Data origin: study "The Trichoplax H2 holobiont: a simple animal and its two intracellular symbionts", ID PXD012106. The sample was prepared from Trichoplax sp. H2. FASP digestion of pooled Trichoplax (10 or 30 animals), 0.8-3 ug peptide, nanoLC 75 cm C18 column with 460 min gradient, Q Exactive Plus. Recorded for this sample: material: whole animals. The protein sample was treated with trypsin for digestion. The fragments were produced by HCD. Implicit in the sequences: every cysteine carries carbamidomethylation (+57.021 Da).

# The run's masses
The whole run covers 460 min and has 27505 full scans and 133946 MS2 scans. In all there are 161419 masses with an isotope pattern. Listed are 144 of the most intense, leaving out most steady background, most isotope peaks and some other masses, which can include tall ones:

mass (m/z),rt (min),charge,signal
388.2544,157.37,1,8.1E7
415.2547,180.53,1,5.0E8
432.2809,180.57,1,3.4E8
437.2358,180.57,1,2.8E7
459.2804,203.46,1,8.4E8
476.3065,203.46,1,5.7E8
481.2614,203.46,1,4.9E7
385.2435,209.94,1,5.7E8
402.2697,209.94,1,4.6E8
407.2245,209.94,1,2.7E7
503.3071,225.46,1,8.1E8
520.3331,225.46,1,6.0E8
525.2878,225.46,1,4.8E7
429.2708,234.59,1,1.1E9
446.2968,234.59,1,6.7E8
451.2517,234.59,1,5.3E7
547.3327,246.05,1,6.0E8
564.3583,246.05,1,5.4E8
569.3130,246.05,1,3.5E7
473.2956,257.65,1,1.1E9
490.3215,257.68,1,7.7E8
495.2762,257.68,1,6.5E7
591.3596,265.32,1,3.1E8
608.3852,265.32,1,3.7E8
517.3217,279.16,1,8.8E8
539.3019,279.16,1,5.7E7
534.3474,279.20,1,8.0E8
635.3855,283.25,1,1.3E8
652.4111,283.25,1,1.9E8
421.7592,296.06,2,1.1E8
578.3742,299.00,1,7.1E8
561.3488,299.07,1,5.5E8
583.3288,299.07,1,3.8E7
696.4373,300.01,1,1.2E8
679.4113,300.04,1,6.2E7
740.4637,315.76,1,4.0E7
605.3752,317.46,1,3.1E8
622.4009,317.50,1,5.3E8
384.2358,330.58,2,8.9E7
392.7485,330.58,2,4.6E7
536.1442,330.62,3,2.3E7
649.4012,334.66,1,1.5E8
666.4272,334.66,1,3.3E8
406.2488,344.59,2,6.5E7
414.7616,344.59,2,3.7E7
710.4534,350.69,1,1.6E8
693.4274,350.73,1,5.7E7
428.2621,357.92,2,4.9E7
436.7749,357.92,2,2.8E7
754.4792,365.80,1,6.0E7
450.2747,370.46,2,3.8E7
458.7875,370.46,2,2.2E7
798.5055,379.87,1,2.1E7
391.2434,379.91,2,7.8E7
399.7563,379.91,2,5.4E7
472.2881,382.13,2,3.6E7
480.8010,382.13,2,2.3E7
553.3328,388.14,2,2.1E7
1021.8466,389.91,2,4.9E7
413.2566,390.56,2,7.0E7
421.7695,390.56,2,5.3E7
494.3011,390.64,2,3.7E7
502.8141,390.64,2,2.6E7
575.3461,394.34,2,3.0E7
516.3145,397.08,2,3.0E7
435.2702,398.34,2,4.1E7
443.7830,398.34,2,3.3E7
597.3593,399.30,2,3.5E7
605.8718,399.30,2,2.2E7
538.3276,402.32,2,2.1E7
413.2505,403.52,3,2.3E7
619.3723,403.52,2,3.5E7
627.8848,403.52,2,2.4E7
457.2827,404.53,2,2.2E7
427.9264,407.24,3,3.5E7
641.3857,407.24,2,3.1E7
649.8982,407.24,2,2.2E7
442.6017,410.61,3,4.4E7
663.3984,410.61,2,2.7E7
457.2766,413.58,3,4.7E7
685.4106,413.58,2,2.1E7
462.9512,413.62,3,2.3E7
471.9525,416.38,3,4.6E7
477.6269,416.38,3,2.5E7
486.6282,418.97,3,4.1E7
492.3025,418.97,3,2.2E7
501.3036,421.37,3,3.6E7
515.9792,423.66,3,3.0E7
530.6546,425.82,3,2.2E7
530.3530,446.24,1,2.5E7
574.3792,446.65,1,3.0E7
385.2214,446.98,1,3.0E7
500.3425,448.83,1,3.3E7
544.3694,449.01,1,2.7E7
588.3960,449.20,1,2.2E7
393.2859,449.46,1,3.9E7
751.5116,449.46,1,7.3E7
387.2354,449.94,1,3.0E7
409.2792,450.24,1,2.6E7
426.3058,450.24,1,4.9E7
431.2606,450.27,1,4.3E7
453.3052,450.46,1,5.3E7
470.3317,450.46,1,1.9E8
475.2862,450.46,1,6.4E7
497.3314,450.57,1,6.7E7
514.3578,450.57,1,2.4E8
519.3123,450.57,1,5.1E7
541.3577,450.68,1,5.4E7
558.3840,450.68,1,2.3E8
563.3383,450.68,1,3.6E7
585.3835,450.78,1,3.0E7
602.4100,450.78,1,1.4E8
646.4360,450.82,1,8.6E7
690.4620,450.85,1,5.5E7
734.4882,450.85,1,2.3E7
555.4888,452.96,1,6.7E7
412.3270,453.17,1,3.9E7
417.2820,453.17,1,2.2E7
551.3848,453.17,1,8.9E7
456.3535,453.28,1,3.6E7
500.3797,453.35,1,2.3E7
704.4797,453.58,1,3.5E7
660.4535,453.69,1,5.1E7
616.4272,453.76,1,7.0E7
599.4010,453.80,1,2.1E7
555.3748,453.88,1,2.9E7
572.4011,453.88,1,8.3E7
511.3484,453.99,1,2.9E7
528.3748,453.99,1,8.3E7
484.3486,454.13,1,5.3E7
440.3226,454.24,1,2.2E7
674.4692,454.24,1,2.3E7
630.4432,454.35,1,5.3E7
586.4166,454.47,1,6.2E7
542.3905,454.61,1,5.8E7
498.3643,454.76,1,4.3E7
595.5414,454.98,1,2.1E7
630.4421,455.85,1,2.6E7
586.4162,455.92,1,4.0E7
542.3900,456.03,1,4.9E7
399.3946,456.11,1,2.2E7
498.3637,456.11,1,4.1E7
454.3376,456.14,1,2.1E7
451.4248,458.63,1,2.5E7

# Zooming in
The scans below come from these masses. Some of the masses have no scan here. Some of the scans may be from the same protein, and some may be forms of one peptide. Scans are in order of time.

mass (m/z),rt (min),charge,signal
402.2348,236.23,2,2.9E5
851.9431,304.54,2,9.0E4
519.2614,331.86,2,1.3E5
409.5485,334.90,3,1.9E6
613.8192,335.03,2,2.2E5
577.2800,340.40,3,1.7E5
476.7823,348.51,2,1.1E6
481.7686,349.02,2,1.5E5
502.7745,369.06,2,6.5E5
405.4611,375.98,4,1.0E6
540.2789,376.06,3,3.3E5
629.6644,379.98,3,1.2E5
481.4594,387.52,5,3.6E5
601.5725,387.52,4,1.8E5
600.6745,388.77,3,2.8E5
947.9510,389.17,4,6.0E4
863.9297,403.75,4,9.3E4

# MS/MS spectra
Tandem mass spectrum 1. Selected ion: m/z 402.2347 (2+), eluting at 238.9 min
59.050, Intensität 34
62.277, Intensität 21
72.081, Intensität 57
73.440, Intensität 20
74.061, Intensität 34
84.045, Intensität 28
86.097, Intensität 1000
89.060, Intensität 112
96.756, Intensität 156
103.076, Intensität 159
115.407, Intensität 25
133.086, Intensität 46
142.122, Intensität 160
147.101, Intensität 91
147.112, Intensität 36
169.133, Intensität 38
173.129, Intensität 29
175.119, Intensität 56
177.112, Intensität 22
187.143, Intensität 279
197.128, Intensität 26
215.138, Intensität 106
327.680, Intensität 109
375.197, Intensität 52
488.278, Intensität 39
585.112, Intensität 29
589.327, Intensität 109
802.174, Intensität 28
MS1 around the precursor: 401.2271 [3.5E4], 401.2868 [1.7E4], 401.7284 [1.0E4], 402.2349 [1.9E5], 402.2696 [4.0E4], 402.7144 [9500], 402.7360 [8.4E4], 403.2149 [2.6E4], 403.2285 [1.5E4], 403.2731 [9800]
Assignments: y1 +R (175.119), y3 +AE (375.197), y4 +I (488.278), y5 +T (589.327), b2 +IT (215.138), b2-H2O (197.128), a2 (187.143), imm. T (74.061), imm. E-H2O (84.045), imm. L/I (86.097)
Best hit: ITTIAER (0.90)
Source protein: Galactokinase (TRIADDRAFT_53667, B3RPU6, Trichoplax adhaerens)

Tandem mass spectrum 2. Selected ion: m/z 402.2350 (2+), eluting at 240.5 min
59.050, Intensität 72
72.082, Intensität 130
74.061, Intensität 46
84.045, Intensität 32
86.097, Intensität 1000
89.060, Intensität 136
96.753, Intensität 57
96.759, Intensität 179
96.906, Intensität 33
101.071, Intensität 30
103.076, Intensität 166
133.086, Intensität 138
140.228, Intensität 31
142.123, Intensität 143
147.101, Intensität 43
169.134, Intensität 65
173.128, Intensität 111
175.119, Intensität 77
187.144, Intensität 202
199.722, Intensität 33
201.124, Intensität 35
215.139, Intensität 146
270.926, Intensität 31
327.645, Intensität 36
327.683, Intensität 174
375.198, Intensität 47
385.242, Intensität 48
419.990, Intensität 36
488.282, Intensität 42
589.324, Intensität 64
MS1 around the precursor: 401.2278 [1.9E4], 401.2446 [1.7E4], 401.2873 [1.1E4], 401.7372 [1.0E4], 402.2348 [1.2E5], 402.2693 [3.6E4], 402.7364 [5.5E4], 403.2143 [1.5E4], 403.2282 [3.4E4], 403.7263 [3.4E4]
Same precursor as scan 1, but 2 min later. Recurring here: that scan's b2, y1, y3, y4 and y5.
Assignments: y1 +R (175.119), y3 +AE (375.198), y4 +I (488.282), y5 +T (589.324), b2 +IT (215.139), a2 (187.144), imm. T (74.061), imm. E-H2O (84.045), imm. L/I (86.097)
Best hit: ITTIAER (0.90)
Source protein: Galactokinase (TRIADDRAFT_53667, B3RPU6, Trichoplax adhaerens)

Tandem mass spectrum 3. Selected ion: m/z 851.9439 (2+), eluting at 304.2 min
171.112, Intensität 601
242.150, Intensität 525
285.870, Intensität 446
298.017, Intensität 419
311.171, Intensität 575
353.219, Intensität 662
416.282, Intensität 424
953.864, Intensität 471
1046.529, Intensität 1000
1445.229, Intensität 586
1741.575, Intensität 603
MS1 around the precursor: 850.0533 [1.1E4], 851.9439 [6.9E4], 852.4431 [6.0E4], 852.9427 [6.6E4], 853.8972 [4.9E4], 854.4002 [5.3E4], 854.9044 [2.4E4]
Assignments: y4 (416.282), y10 (1046.529), b2 +VA (171.112), b3 +A (242.150), b4-H2O (311.171)
Best hit: VAASISQGLADNCVVAK (0.90)
Source protein: threonine--tRNA ligase (TRIADDRAFT_50865, B3S7Z1, Trichoplax adhaerens)

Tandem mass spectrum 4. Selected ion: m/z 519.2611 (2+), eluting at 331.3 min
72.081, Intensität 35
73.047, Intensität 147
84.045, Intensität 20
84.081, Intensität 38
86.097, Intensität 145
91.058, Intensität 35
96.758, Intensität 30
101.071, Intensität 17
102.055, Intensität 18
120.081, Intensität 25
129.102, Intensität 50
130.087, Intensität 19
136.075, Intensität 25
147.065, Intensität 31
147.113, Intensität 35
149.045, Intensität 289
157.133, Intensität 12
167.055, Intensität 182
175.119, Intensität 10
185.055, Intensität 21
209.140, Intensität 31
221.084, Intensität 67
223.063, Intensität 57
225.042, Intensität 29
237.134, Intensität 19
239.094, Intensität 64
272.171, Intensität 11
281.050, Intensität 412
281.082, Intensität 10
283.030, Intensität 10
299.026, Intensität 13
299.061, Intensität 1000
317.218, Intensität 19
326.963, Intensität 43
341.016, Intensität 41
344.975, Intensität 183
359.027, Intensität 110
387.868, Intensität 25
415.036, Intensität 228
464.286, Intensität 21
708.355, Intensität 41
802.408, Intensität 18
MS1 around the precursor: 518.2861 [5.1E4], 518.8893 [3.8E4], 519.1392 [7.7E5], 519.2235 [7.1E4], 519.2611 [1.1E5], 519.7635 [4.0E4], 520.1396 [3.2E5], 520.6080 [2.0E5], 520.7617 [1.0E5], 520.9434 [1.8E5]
Assignments: y1 +K (147.113), y3 +GL (317.218), y4 +F (464.286), y6 +DE (708.355), y1-H2O (129.102), y1-NH3 (130.087), a1 (102.055), imm. E-H2O (84.045), imm. K-NH3 (84.081), imm. L/I (86.097), imm. F (120.081)
Best hit: ESLDEFGLK (0.90)
Source protein: threonine--tRNA ligase (TRIADDRAFT_50865, B3S7Z1, Trichoplax adhaerens)

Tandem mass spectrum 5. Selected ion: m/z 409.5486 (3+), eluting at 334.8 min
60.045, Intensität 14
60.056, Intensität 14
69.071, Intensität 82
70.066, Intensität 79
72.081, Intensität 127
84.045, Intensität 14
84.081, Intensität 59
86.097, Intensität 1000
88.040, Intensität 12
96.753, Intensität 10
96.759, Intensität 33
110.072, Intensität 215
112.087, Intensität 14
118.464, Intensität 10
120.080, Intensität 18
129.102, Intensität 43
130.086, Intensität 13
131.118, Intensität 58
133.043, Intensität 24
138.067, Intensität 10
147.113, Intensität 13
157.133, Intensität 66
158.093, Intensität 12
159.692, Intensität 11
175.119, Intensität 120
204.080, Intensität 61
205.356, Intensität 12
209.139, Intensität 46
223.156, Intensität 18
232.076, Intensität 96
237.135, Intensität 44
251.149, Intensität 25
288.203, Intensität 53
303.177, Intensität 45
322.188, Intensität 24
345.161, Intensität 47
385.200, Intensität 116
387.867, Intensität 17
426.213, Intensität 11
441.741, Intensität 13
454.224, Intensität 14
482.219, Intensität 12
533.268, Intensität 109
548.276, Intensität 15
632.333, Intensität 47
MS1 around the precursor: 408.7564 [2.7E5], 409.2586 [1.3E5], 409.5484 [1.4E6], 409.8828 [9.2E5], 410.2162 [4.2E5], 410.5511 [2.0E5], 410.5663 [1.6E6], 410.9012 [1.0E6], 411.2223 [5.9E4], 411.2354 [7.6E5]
Assignments: y1 +R (175.119), y3 +GA (303.177), y5 +TE (533.268), y6 +V (632.333), y7²⁺ +H (385.200), y8²⁺ +L (441.741), b3 +ICA (345.161), y1-NH3 (158.093), y10-H2O²⁺ (548.276), internal CA-CO (204.080), internal HV-CO (209.139), internal LH-CO (223.156), internal CA (232.076), internal HV (237.135), internal LH (251.149), internal ALH (322.188), internal CALH (482.219), imm. V (72.081), imm. E-H2O (84.045), imm. L/I (86.097), imm. H (110.072), imm. R-NH3 (112.087), imm. C(cam) (133.043)
Best hit: ICALHVTEGAR (0.99)
Source protein: Large ribosomal subunit protein uL15/eL18 domain-containing protein (TRIADDRAFT_52962, B3RMX6, Trichoplax adhaerens)

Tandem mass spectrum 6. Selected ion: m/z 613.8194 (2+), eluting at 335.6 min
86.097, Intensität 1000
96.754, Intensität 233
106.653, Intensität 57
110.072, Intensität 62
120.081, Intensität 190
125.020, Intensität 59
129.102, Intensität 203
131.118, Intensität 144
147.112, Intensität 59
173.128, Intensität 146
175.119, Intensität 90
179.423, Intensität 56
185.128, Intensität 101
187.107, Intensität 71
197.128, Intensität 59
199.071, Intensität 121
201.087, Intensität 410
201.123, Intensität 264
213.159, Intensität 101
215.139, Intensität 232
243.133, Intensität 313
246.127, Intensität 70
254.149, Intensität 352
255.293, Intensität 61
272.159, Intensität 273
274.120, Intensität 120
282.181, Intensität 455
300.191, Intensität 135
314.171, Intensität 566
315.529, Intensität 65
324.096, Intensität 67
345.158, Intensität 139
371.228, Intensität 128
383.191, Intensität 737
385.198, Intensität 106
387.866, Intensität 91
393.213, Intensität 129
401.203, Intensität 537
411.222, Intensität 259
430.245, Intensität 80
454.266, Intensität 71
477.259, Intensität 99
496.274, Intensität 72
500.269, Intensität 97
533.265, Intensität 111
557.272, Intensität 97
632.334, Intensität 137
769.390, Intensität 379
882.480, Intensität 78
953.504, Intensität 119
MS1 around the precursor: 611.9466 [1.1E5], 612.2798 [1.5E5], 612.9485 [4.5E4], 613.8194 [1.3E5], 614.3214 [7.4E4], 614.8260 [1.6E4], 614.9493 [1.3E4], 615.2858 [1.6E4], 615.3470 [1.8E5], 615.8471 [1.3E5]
Same neutral mass as scan 5, in a different charge state. Shared peaks include scan 5's b3, y1, y5, y6 and y7²⁺.
Assignments: y1 +R (175.119), y5 (533.265), y6 +V (632.334), y7 +H (769.390), y7²⁺ (385.198), y8 +L (882.480), y9 +A (953.504), y9²⁺ (477.259), y10²⁺ +C (557.272), b2 +IC (274.120), b3 +A (345.158), a2 (246.127), imm. L/I (86.097), imm. H (110.072)
Best hit: ICALHVTEGAR (0.99)
Source protein: Large ribosomal subunit protein uL15/eL18 domain-containing protein (TRIADDRAFT_52962, B3RMX6, Trichoplax adhaerens)

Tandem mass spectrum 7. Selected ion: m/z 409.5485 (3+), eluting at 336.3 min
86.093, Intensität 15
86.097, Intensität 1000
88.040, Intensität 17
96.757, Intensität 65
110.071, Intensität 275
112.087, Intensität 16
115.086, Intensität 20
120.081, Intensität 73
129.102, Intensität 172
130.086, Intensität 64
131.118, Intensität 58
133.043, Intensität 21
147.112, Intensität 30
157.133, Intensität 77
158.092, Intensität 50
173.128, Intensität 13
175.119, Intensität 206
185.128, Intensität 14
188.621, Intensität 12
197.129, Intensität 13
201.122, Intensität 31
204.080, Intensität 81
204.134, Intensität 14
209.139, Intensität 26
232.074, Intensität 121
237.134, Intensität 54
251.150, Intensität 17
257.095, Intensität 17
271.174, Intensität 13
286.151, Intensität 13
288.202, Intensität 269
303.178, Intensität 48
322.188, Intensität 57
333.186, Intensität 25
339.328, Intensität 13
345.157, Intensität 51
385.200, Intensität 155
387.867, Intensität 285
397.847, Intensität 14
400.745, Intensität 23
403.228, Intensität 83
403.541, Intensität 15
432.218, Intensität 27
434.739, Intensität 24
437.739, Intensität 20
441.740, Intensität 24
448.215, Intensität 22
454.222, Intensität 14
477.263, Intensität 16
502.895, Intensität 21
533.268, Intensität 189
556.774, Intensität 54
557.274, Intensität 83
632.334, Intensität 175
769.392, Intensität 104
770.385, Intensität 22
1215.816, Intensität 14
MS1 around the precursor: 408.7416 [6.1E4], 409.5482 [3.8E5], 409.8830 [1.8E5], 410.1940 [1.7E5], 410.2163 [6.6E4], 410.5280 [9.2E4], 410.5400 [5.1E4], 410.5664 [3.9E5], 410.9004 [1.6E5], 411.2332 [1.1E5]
The same precursor as scan 5, but 2 min later. Shared peaks include scan 5's b3, y1, y3, y5, y6, y7²⁺ and y8²⁺.
Assignments: y1 +R (175.119), y3 +GA (303.178), y4 +E (432.218), y5 +T (533.268), y6 +V (632.334), y7 +H (769.392), y7²⁺ (385.200), y8²⁺ +L (441.740), y9²⁺ +A (477.263), y10²⁺ +C (557.274), b3 +ICA (345.157), y1-NH3 (158.092), y3-NH3 (286.151), precursor-H2O³⁺ (403.541), internal AL-CO (157.133), internal VT-CO (173.128), internal AL (185.128), internal VT (201.122), internal CA-CO (204.080), internal HV-CO (209.139), internal CA (232.074), internal HV (237.134), internal LH (251.150), internal ALH (322.188), imm. L/I (86.097), imm. H (110.071), imm. R-NH3 (112.087), imm. C(cam) (133.043)
Best hit: ICALHVTEGAR (0.99)
Source protein: Large ribosomal subunit protein uL15/eL18 domain-containing protein (TRIADDRAFT_52962, B3RMX6, Trichoplax adhaerens)

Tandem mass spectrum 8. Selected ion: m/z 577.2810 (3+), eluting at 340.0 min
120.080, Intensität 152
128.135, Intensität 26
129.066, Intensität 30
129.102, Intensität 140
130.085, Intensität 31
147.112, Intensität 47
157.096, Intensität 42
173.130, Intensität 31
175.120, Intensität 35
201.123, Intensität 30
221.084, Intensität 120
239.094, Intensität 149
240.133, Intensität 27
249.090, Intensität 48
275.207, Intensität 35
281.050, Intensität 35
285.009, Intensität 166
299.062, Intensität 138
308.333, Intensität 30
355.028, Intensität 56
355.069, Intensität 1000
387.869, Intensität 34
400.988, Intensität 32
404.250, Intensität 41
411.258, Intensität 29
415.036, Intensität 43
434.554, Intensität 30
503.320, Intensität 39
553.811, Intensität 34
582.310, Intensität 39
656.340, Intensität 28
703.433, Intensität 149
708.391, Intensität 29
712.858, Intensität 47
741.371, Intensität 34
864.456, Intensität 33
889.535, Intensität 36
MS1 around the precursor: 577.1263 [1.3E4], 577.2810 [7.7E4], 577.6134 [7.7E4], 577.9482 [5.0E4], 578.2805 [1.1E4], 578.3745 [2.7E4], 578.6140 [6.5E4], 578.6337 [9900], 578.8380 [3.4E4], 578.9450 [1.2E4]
Assignments: y1 +K (147.112), y2 +K (275.207), y3 +E (404.250), y4 +V (503.320), y6 +SL (703.433), y8 +SV (889.535), y11²⁺ +GGC (582.310), y14²⁺ +GGF (712.858), y15²⁺ +G (741.371), b2 +M[+15.9949]T (249.090), y1-H2O (129.102), y1-NH3 (130.085), imm. F (120.080)
Best hit: M[+15.9949]TGGGFGGCSVSLVEKK (0.99)
Source protein: Galactokinase (TRIADDRAFT_53667, B3RPU6, Trichoplax adhaerens)

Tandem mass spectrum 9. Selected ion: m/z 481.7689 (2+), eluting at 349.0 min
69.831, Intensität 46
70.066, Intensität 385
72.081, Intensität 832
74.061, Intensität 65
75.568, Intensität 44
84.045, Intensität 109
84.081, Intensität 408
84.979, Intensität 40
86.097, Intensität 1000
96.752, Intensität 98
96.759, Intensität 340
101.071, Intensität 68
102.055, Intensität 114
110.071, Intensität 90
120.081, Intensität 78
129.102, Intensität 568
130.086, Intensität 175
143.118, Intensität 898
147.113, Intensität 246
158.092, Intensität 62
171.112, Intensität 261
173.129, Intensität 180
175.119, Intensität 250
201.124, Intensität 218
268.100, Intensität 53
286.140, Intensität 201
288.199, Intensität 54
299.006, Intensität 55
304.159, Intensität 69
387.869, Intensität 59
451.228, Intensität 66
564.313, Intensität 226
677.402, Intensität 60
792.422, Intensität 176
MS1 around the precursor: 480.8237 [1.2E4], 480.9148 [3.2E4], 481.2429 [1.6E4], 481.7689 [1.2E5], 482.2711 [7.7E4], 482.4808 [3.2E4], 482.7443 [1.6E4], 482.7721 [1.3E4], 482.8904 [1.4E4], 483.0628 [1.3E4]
Assignments: y1 +R (175.119), y2 +E (304.159), y3 +F (451.228), y4 +I (564.313), y5 +I (677.402), y6 +D (792.422), b2 +AV (171.112), b3 +D (286.140), y1-NH3 (158.092), a2 (143.118), imm. V (72.081), imm. E-H2O (84.045), imm. L/I (86.097), imm. E (102.055), imm. F (120.081)
Best hit: AVDIIFER (0.99)
Source protein: Galactokinase (TRIADDRAFT_53667, B3RPU6, Trichoplax adhaerens)

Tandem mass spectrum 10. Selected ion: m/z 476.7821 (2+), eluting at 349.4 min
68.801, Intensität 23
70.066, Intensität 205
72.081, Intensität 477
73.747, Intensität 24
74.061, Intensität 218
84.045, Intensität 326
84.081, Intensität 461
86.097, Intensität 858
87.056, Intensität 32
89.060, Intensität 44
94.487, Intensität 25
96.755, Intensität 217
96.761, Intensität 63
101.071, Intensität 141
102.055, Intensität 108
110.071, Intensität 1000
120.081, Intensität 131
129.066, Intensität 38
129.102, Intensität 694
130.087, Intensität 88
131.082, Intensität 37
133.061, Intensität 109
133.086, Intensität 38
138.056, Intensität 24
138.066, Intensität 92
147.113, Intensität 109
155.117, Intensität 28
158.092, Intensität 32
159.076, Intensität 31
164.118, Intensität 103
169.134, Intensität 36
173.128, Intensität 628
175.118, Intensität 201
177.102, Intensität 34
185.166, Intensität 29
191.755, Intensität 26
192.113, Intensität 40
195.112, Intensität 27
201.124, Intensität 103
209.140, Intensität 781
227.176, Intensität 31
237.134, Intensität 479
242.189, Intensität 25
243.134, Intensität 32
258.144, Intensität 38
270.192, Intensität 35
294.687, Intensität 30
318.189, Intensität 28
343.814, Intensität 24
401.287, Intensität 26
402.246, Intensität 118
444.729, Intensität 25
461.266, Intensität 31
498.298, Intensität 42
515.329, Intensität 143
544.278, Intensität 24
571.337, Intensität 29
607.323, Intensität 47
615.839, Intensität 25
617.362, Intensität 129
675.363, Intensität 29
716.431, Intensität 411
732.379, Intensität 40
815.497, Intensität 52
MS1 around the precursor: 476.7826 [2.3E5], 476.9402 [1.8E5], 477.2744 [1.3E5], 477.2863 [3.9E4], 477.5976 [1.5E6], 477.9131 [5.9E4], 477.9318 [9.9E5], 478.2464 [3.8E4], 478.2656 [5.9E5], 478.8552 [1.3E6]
Assignments: y1 +R (175.118), y3 +II (401.287), y5 +SE (617.362), y6 +V (716.431), y7 +V (815.497), b2 +HV (237.134), y1-NH3 (158.092), y2-H2O (270.192), b3-H2O (318.189), a2 (209.140), internal II (227.176), internal EI (243.134), imm. V (72.081), imm. E-H2O (84.045), imm. L/I (86.097), imm. E (102.055), imm. H (110.071)
Best hit: HVVSEIIR (0.99)
Source protein: Galactokinase (TRIADDRAFT_53667, B3RPU6, Trichoplax adhaerens)

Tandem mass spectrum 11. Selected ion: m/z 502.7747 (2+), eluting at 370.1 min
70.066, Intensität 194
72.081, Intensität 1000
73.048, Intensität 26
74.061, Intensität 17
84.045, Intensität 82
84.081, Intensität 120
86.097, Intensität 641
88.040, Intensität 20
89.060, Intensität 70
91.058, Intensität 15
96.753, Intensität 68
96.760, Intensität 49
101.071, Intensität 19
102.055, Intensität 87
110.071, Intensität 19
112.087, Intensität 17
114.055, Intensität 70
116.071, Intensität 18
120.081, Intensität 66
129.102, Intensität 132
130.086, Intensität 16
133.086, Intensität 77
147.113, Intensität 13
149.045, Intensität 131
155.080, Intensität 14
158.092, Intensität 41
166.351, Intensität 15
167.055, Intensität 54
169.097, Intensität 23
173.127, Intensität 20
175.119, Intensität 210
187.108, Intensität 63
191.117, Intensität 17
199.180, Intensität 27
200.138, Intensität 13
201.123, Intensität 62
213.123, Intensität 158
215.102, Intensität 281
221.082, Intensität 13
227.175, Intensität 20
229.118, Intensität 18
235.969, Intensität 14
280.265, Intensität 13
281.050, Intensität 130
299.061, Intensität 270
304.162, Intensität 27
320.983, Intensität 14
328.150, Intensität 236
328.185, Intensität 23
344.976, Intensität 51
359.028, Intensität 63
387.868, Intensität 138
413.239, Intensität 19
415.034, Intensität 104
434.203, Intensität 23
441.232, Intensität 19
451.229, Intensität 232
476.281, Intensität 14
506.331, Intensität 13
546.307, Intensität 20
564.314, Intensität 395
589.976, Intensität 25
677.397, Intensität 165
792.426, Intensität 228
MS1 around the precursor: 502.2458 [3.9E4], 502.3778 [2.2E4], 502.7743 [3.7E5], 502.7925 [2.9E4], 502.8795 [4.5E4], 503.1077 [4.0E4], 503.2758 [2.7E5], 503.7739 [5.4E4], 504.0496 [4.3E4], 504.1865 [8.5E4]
Compared with scan 9, this peptide measures about 42.01 Da heavier. Recurring here: that scan's y1, y2, y3, y4, y5 and y6. Shifted by that mass: that scan's b2 to 213.123, b3 to 328.150.
Assignments: y1 +R (175.119), y2 +E (304.162), y3 +F (451.229), y4 +I (564.314), y5 +I (677.397), y6 +D (792.426), b1 +[+42.0106]-A (114.055), b2 +V (213.123), b3 +D (328.150), b4 +I (441.232), y1-NH3 (158.092), y3-NH3 (434.203), y4-H2O (546.307), a4 (413.239), internal VD-CO (187.108), internal II-CO (199.180), internal DI-CO (201.123), internal VD (215.102), internal II (227.175), internal DI (229.118), internal VDI (328.185), imm. V (72.081), imm. E-H2O (84.045), imm. L/I (86.097), imm. D (88.040), imm. E (102.055), imm. R-NH3 (112.087), imm. F (120.081)
Best hit: [+42.0106]-AVDIIFER (0.99)
Source protein: Galactokinase (TRIADDRAFT_53667, B3RPU6, Trichoplax adhaerens)

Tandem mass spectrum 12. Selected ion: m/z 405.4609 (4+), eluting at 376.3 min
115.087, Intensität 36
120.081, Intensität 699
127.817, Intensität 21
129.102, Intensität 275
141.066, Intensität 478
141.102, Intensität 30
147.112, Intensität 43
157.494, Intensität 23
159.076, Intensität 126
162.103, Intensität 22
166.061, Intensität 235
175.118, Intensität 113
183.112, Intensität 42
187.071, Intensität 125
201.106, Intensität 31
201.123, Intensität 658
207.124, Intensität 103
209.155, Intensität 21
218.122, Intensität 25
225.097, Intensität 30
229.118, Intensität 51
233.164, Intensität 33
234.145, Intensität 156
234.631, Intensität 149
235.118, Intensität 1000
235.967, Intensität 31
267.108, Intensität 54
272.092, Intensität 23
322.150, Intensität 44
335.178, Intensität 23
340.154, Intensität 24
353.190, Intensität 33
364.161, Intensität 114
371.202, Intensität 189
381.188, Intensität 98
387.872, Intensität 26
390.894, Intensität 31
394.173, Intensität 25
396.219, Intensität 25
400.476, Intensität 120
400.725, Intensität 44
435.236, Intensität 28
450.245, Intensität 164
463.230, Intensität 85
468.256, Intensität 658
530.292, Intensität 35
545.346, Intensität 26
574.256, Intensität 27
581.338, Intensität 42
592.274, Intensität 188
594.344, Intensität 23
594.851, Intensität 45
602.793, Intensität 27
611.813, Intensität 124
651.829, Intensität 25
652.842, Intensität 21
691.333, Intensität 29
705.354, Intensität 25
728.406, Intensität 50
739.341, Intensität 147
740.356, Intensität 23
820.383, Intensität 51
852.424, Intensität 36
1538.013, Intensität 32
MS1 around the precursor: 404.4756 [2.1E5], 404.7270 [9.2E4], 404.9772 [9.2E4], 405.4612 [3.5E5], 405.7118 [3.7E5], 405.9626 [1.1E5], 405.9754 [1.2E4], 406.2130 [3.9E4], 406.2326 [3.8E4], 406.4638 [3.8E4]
Assignments: y1 +K (147.112), y2 +S (234.145), y3 +H (371.202), y4 +P (468.256), y4²⁺ (234.631), y5 +L (581.338), y6 +F (728.406), y10²⁺ (611.813), b2 +AD (187.071), y1-H2O (129.102), y3-H2O (353.190), y4-H2O (450.245), y11-NH3²⁺ (651.829), a2 (159.076), internal PHS (322.150), internal PHE (364.161), internal LPHS (435.236), internal DLPH (463.230), internal PHEVE (592.274), internal PHEVEF (739.341), imm. F (120.081)
Best hit: ADLPHEVEFLPHSK (0.99)
Source protein: Galactokinase (TRIADDRAFT_53667, B3RPU6, Trichoplax adhaerens)

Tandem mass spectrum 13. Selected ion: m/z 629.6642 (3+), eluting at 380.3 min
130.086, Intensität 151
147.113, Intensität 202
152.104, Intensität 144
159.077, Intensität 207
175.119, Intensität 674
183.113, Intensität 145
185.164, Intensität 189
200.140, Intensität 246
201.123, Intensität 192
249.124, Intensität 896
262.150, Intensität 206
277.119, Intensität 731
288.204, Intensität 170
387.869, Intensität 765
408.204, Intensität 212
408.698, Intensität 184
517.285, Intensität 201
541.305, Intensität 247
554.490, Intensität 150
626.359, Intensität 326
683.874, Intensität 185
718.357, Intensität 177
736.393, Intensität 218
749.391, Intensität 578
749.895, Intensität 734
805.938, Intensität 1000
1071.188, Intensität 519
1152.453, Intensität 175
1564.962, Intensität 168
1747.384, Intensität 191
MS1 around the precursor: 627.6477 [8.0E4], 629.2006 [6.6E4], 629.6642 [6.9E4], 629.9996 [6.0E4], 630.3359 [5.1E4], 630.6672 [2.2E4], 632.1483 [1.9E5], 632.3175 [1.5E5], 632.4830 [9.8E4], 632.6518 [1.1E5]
Assignments: y1 +R (175.119), y2 +I (288.204), y12²⁺ (626.359), y13²⁺ +D (683.874), y14²⁺ +M (749.391), y15²⁺ +I (805.938), b2 +FE (277.119), a2 (249.124), internal SI-H2O (183.113), internal SI (201.123), y14²⁺ iso1 (749.895)
Best hit: FEIMDGAPVRGESIPIR (0.90)
Source protein: Vacuolar protein sorting-associated protein 26 (TRIADDRAFT_63173, B3RKP8, Trichoplax adhaerens)

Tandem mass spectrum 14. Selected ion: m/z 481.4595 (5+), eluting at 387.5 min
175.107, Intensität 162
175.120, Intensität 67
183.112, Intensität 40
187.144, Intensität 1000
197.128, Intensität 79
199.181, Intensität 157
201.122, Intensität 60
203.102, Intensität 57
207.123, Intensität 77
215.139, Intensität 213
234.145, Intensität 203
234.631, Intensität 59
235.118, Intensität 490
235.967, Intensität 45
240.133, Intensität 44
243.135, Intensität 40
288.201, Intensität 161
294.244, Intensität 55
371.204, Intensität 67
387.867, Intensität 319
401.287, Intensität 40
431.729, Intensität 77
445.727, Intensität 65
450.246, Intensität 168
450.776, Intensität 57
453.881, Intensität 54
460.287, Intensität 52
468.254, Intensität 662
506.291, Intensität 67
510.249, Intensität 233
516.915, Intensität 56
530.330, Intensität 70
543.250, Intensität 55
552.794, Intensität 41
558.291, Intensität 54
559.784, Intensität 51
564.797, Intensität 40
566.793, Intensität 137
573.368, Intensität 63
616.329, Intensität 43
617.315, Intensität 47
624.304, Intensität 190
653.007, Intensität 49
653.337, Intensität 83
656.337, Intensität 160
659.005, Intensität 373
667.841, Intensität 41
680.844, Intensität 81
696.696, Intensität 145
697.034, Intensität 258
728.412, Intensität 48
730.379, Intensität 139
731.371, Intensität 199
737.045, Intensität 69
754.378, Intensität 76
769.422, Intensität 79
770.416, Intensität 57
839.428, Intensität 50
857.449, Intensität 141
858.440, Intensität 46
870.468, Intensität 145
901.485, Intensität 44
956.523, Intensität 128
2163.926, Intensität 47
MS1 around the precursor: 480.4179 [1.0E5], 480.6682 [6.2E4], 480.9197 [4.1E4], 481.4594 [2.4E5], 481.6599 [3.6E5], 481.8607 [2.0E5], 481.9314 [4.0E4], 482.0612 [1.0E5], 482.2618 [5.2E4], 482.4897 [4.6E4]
Against scan 12, this peptide measures about 784.45 Da heavier. Shared peaks include scan 12's y2, y3, y4, y4²⁺ and y6.
Assignments: y2 +SK (234.145), y3 +H (371.204), y4 +P (468.254), y4²⁺ (234.631), y6 +FL (728.412), y7 +E (857.449), y8 +V (956.523), y17³⁺ (659.005), y18³⁺ +I (696.696), y19³⁺ +T (730.379), b2 +IT (215.139), y4-H2O (450.246), y7-H2O (839.428), b2-H2O (197.128), a2 (187.144), internal TT-CO (175.107), internal TT (203.102), internal PH-CO (207.123), internal PH (235.118), y18³⁺ iso1 (697.034)
Best hit: ITTIAERADLPHEVEFLPHSK (0.90)
Source protein: Galactokinase (TRIADDRAFT_53667, B3RPU6, Trichoplax adhaerens)

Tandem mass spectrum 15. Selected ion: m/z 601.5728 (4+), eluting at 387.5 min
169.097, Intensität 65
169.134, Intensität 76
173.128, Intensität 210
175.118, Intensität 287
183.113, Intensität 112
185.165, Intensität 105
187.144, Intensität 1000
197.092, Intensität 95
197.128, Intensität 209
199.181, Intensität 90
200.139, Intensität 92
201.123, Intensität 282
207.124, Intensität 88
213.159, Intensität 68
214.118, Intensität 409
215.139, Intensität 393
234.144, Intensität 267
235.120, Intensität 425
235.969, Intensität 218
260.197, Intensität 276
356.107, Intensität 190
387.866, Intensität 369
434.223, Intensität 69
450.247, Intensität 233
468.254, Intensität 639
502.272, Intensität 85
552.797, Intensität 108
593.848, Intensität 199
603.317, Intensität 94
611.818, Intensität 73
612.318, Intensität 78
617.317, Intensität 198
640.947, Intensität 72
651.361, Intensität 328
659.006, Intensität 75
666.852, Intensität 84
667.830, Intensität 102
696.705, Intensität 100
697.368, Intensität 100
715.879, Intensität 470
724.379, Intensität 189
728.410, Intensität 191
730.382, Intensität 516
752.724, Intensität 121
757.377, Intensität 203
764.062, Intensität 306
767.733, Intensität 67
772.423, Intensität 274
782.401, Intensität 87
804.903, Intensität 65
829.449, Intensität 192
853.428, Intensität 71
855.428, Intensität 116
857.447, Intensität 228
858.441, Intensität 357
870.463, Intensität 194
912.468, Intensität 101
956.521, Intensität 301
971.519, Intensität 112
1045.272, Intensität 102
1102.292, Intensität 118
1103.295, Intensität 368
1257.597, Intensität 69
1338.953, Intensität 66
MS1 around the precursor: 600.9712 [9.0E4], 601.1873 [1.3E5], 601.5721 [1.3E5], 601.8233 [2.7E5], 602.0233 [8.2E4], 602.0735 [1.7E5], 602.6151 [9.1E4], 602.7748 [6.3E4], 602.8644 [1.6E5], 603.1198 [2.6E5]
The same neutral mass as scan 14, in a different charge state and at about the same time. Recurring here: scan 14's y2, y4, y6, y7, y8, y17³⁺, y18³⁺ and y19³⁺.
Assignments: y2 +SK (234.144), y4 +PH (468.254), y6 +FL (728.410), y7 +E (857.447), y8 +V (956.521), y10²⁺ +HE (611.818), y17³⁺ (659.006), y18³⁺ +I (696.705), y19³⁺ +T (730.382), y20³⁺ +T (764.062), b2 +IT (215.139), b9 (971.519), b13²⁺ (724.379), y4-H2O (450.247), b2-H2O (197.128), b13-NH3²⁺ (715.879), a2 (187.144), internal PH-CO (207.124), internal PH (235.120), y10²⁺ iso1 (612.318)
Best hit: ITTIAERADLPHEVEFLPHSK (0.99)
Source protein: Galactokinase (TRIADDRAFT_53667, B3RPU6, Trichoplax adhaerens)

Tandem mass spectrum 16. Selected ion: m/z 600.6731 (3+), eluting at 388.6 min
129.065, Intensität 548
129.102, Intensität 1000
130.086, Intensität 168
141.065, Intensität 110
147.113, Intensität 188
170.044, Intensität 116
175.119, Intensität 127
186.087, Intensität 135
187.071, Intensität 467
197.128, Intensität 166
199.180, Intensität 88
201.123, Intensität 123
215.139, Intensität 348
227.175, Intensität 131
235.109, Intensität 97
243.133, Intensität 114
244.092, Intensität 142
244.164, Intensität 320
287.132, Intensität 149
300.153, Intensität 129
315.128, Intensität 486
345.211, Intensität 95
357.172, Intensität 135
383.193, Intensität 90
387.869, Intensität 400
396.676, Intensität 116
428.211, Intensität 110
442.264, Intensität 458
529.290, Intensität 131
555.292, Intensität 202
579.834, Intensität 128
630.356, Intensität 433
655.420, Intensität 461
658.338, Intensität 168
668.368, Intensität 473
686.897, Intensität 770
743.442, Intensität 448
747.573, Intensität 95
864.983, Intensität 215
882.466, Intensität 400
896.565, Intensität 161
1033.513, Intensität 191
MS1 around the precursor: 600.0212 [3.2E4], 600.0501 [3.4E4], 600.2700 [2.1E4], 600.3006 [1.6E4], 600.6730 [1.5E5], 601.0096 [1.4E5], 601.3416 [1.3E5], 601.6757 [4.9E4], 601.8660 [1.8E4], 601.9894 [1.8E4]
Assignments: y1 +K (147.113), y2 +P (244.164), y6 (655.420), y8 +QL (896.565), y10²⁺ +FD (579.834), y11²⁺ +T (630.356), y12²⁺ +L (686.897), y13²⁺ +I (743.442), y16²⁺ +GGE (864.983), b2 +AG (129.065), b3 +G (186.087), b4 +E (315.128), b5 +I (428.211), y1-H2O (129.102), y1-NH3 (130.086), a4 (287.132), internal GE (187.071), internal LT-H2O (197.128), internal IL-CO (199.180), internal LT (215.139), internal IL (227.175), internal EI (243.133), internal DQ (244.092), internal GEI (300.153)
Best hit: AGGEILTFDQLALRAPK (0.99)
Source protein: Large ribosomal subunit protein uL15/eL18 domain-containing protein (TRIADDRAFT_52962, B3RMX6, Trichoplax adhaerens)

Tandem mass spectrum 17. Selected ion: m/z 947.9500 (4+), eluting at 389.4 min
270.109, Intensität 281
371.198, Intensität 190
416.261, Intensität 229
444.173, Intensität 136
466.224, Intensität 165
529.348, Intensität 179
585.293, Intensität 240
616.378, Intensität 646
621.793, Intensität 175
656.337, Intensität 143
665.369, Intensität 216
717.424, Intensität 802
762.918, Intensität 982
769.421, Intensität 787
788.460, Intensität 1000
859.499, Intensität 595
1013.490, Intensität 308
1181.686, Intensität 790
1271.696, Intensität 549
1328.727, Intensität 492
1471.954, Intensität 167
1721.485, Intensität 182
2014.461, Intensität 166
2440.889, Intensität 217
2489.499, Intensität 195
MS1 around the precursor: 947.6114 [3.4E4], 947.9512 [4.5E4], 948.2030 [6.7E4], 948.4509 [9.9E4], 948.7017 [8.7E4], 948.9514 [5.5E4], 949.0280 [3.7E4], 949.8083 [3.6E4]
Assignments: nothing assigned
Best hit: none found

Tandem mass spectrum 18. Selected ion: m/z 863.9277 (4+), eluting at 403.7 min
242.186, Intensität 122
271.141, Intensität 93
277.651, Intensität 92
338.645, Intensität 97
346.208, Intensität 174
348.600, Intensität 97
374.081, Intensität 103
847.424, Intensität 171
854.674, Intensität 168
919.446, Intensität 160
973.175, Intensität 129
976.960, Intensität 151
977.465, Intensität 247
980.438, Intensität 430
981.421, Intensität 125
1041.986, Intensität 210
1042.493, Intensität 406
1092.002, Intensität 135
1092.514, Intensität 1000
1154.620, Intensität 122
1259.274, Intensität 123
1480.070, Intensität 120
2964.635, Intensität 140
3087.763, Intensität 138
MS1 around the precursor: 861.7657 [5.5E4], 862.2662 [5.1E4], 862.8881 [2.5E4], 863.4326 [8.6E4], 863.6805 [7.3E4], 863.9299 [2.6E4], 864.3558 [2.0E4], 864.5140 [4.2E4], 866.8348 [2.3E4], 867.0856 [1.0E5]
Assignments: y3 +AQK (346.208), y8 (981.421), y16²⁺ (977.465), y17²⁺ +E (1041.986), y18²⁺ +T (1092.514), b3 +VNG (271.141), b11 (1154.620), internal IK (242.186), y17²⁺ iso1 (1042.493)
Best hit: VNGVIKDLDEALTEDCTLELLKFDN[+0.9840]EEAQK via the M+2 peak (0.45); or VN[+0.9840]GVIKDLDEALTEDCTLELLKFDNEEAQK via the M+2 peak (0.05); or VNGVIKDLDEALTEDCTLELLKFDNEEAQK via the M+3 peak (0.05); or none of these (0.45)
Source protein: threonine--tRNA ligase (TRIADDRAFT_50865, B3S7Z1, Trichoplax adhaerens), if the peptide is right

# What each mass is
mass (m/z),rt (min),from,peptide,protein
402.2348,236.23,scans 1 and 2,ITTIAER,Galactokinase (B3RPU6)
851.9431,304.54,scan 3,VAASISQGLADNCVVAK,threonine--tRNA ligase (B3S7Z1)
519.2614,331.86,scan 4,ESLDEFGLK,threonine--tRNA ligase (B3S7Z1)
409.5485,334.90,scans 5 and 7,ICALHVTEGAR,Large ribosomal subunit protein uL15/eL18 domain-containing protein (B3RMX6)
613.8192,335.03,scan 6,ICALHVTEGAR,Large ribosomal subunit protein uL15/eL18 domain-containing protein (B3RMX6)
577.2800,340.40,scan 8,M[+15.9949]TGGGFGGCSVSLVEKK,Galactokinase (B3RPU6)
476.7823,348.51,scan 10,HVVSEIIR,Galactokinase (B3RPU6)
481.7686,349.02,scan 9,AVDIIFER,Galactokinase (B3RPU6)
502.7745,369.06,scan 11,[+42.0106]-AVDIIFER,Galactokinase (B3RPU6)
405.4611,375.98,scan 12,ADLPHEVEFLPHSK,Galactokinase (B3RPU6)
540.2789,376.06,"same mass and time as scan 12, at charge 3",ADLPHEVEFLPHSK,Galactokinase (B3RPU6)
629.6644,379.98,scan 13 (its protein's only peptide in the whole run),FEIMDGAPVRGESIPIR,Vacuolar protein sorting-associated protein 26 (B3RKP8) (rests on one peptide)
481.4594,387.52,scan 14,ITTIAERADLPHEVEFLPHSK,Galactokinase (B3RPU6)
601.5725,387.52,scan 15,ITTIAERADLPHEVEFLPHSK,Galactokinase (B3RPU6)
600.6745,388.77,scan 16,AGGEILTFDQLALRAPK,Large ribosomal subunit protein uL15/eL18 domain-containing protein (B3RMX6)
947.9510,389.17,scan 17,unknown,-
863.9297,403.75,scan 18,VNGVIKDLDEALTEDCTLELLKFDN[+0.9840]EEAQK via the M+2 peak (only a guess),"threonine--tRNA ligase (B3S7Z1), if the peptide is right"

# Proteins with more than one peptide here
- Scans 1, 2, 8, 9, 10, 11, 12, 14 and 15: 6 peptides of Galactokinase (TRIADDRAFT_53667, B3RPU6, Trichoplax adhaerens). These scans cover residues 2-9, 69-89, 276-283 and 339-355 of its 390 residues.
- Scans 3 and 4: 2 peptides of threonine--tRNA ligase (TRIADDRAFT_50865, B3S7Z1, Trichoplax adhaerens). These scans cover residues 64-80 and 480-488 of its 680 residues. Scan 18 may belong here too.
- Scans 5, 6, 7 and 16: 2 peptides of Large ribosomal subunit protein uL15/eL18 domain-containing protein (TRIADDRAFT_52962, B3RMX6, Trichoplax adhaerens). These scans cover residues 99-109 and 115-131 of its 187 residues.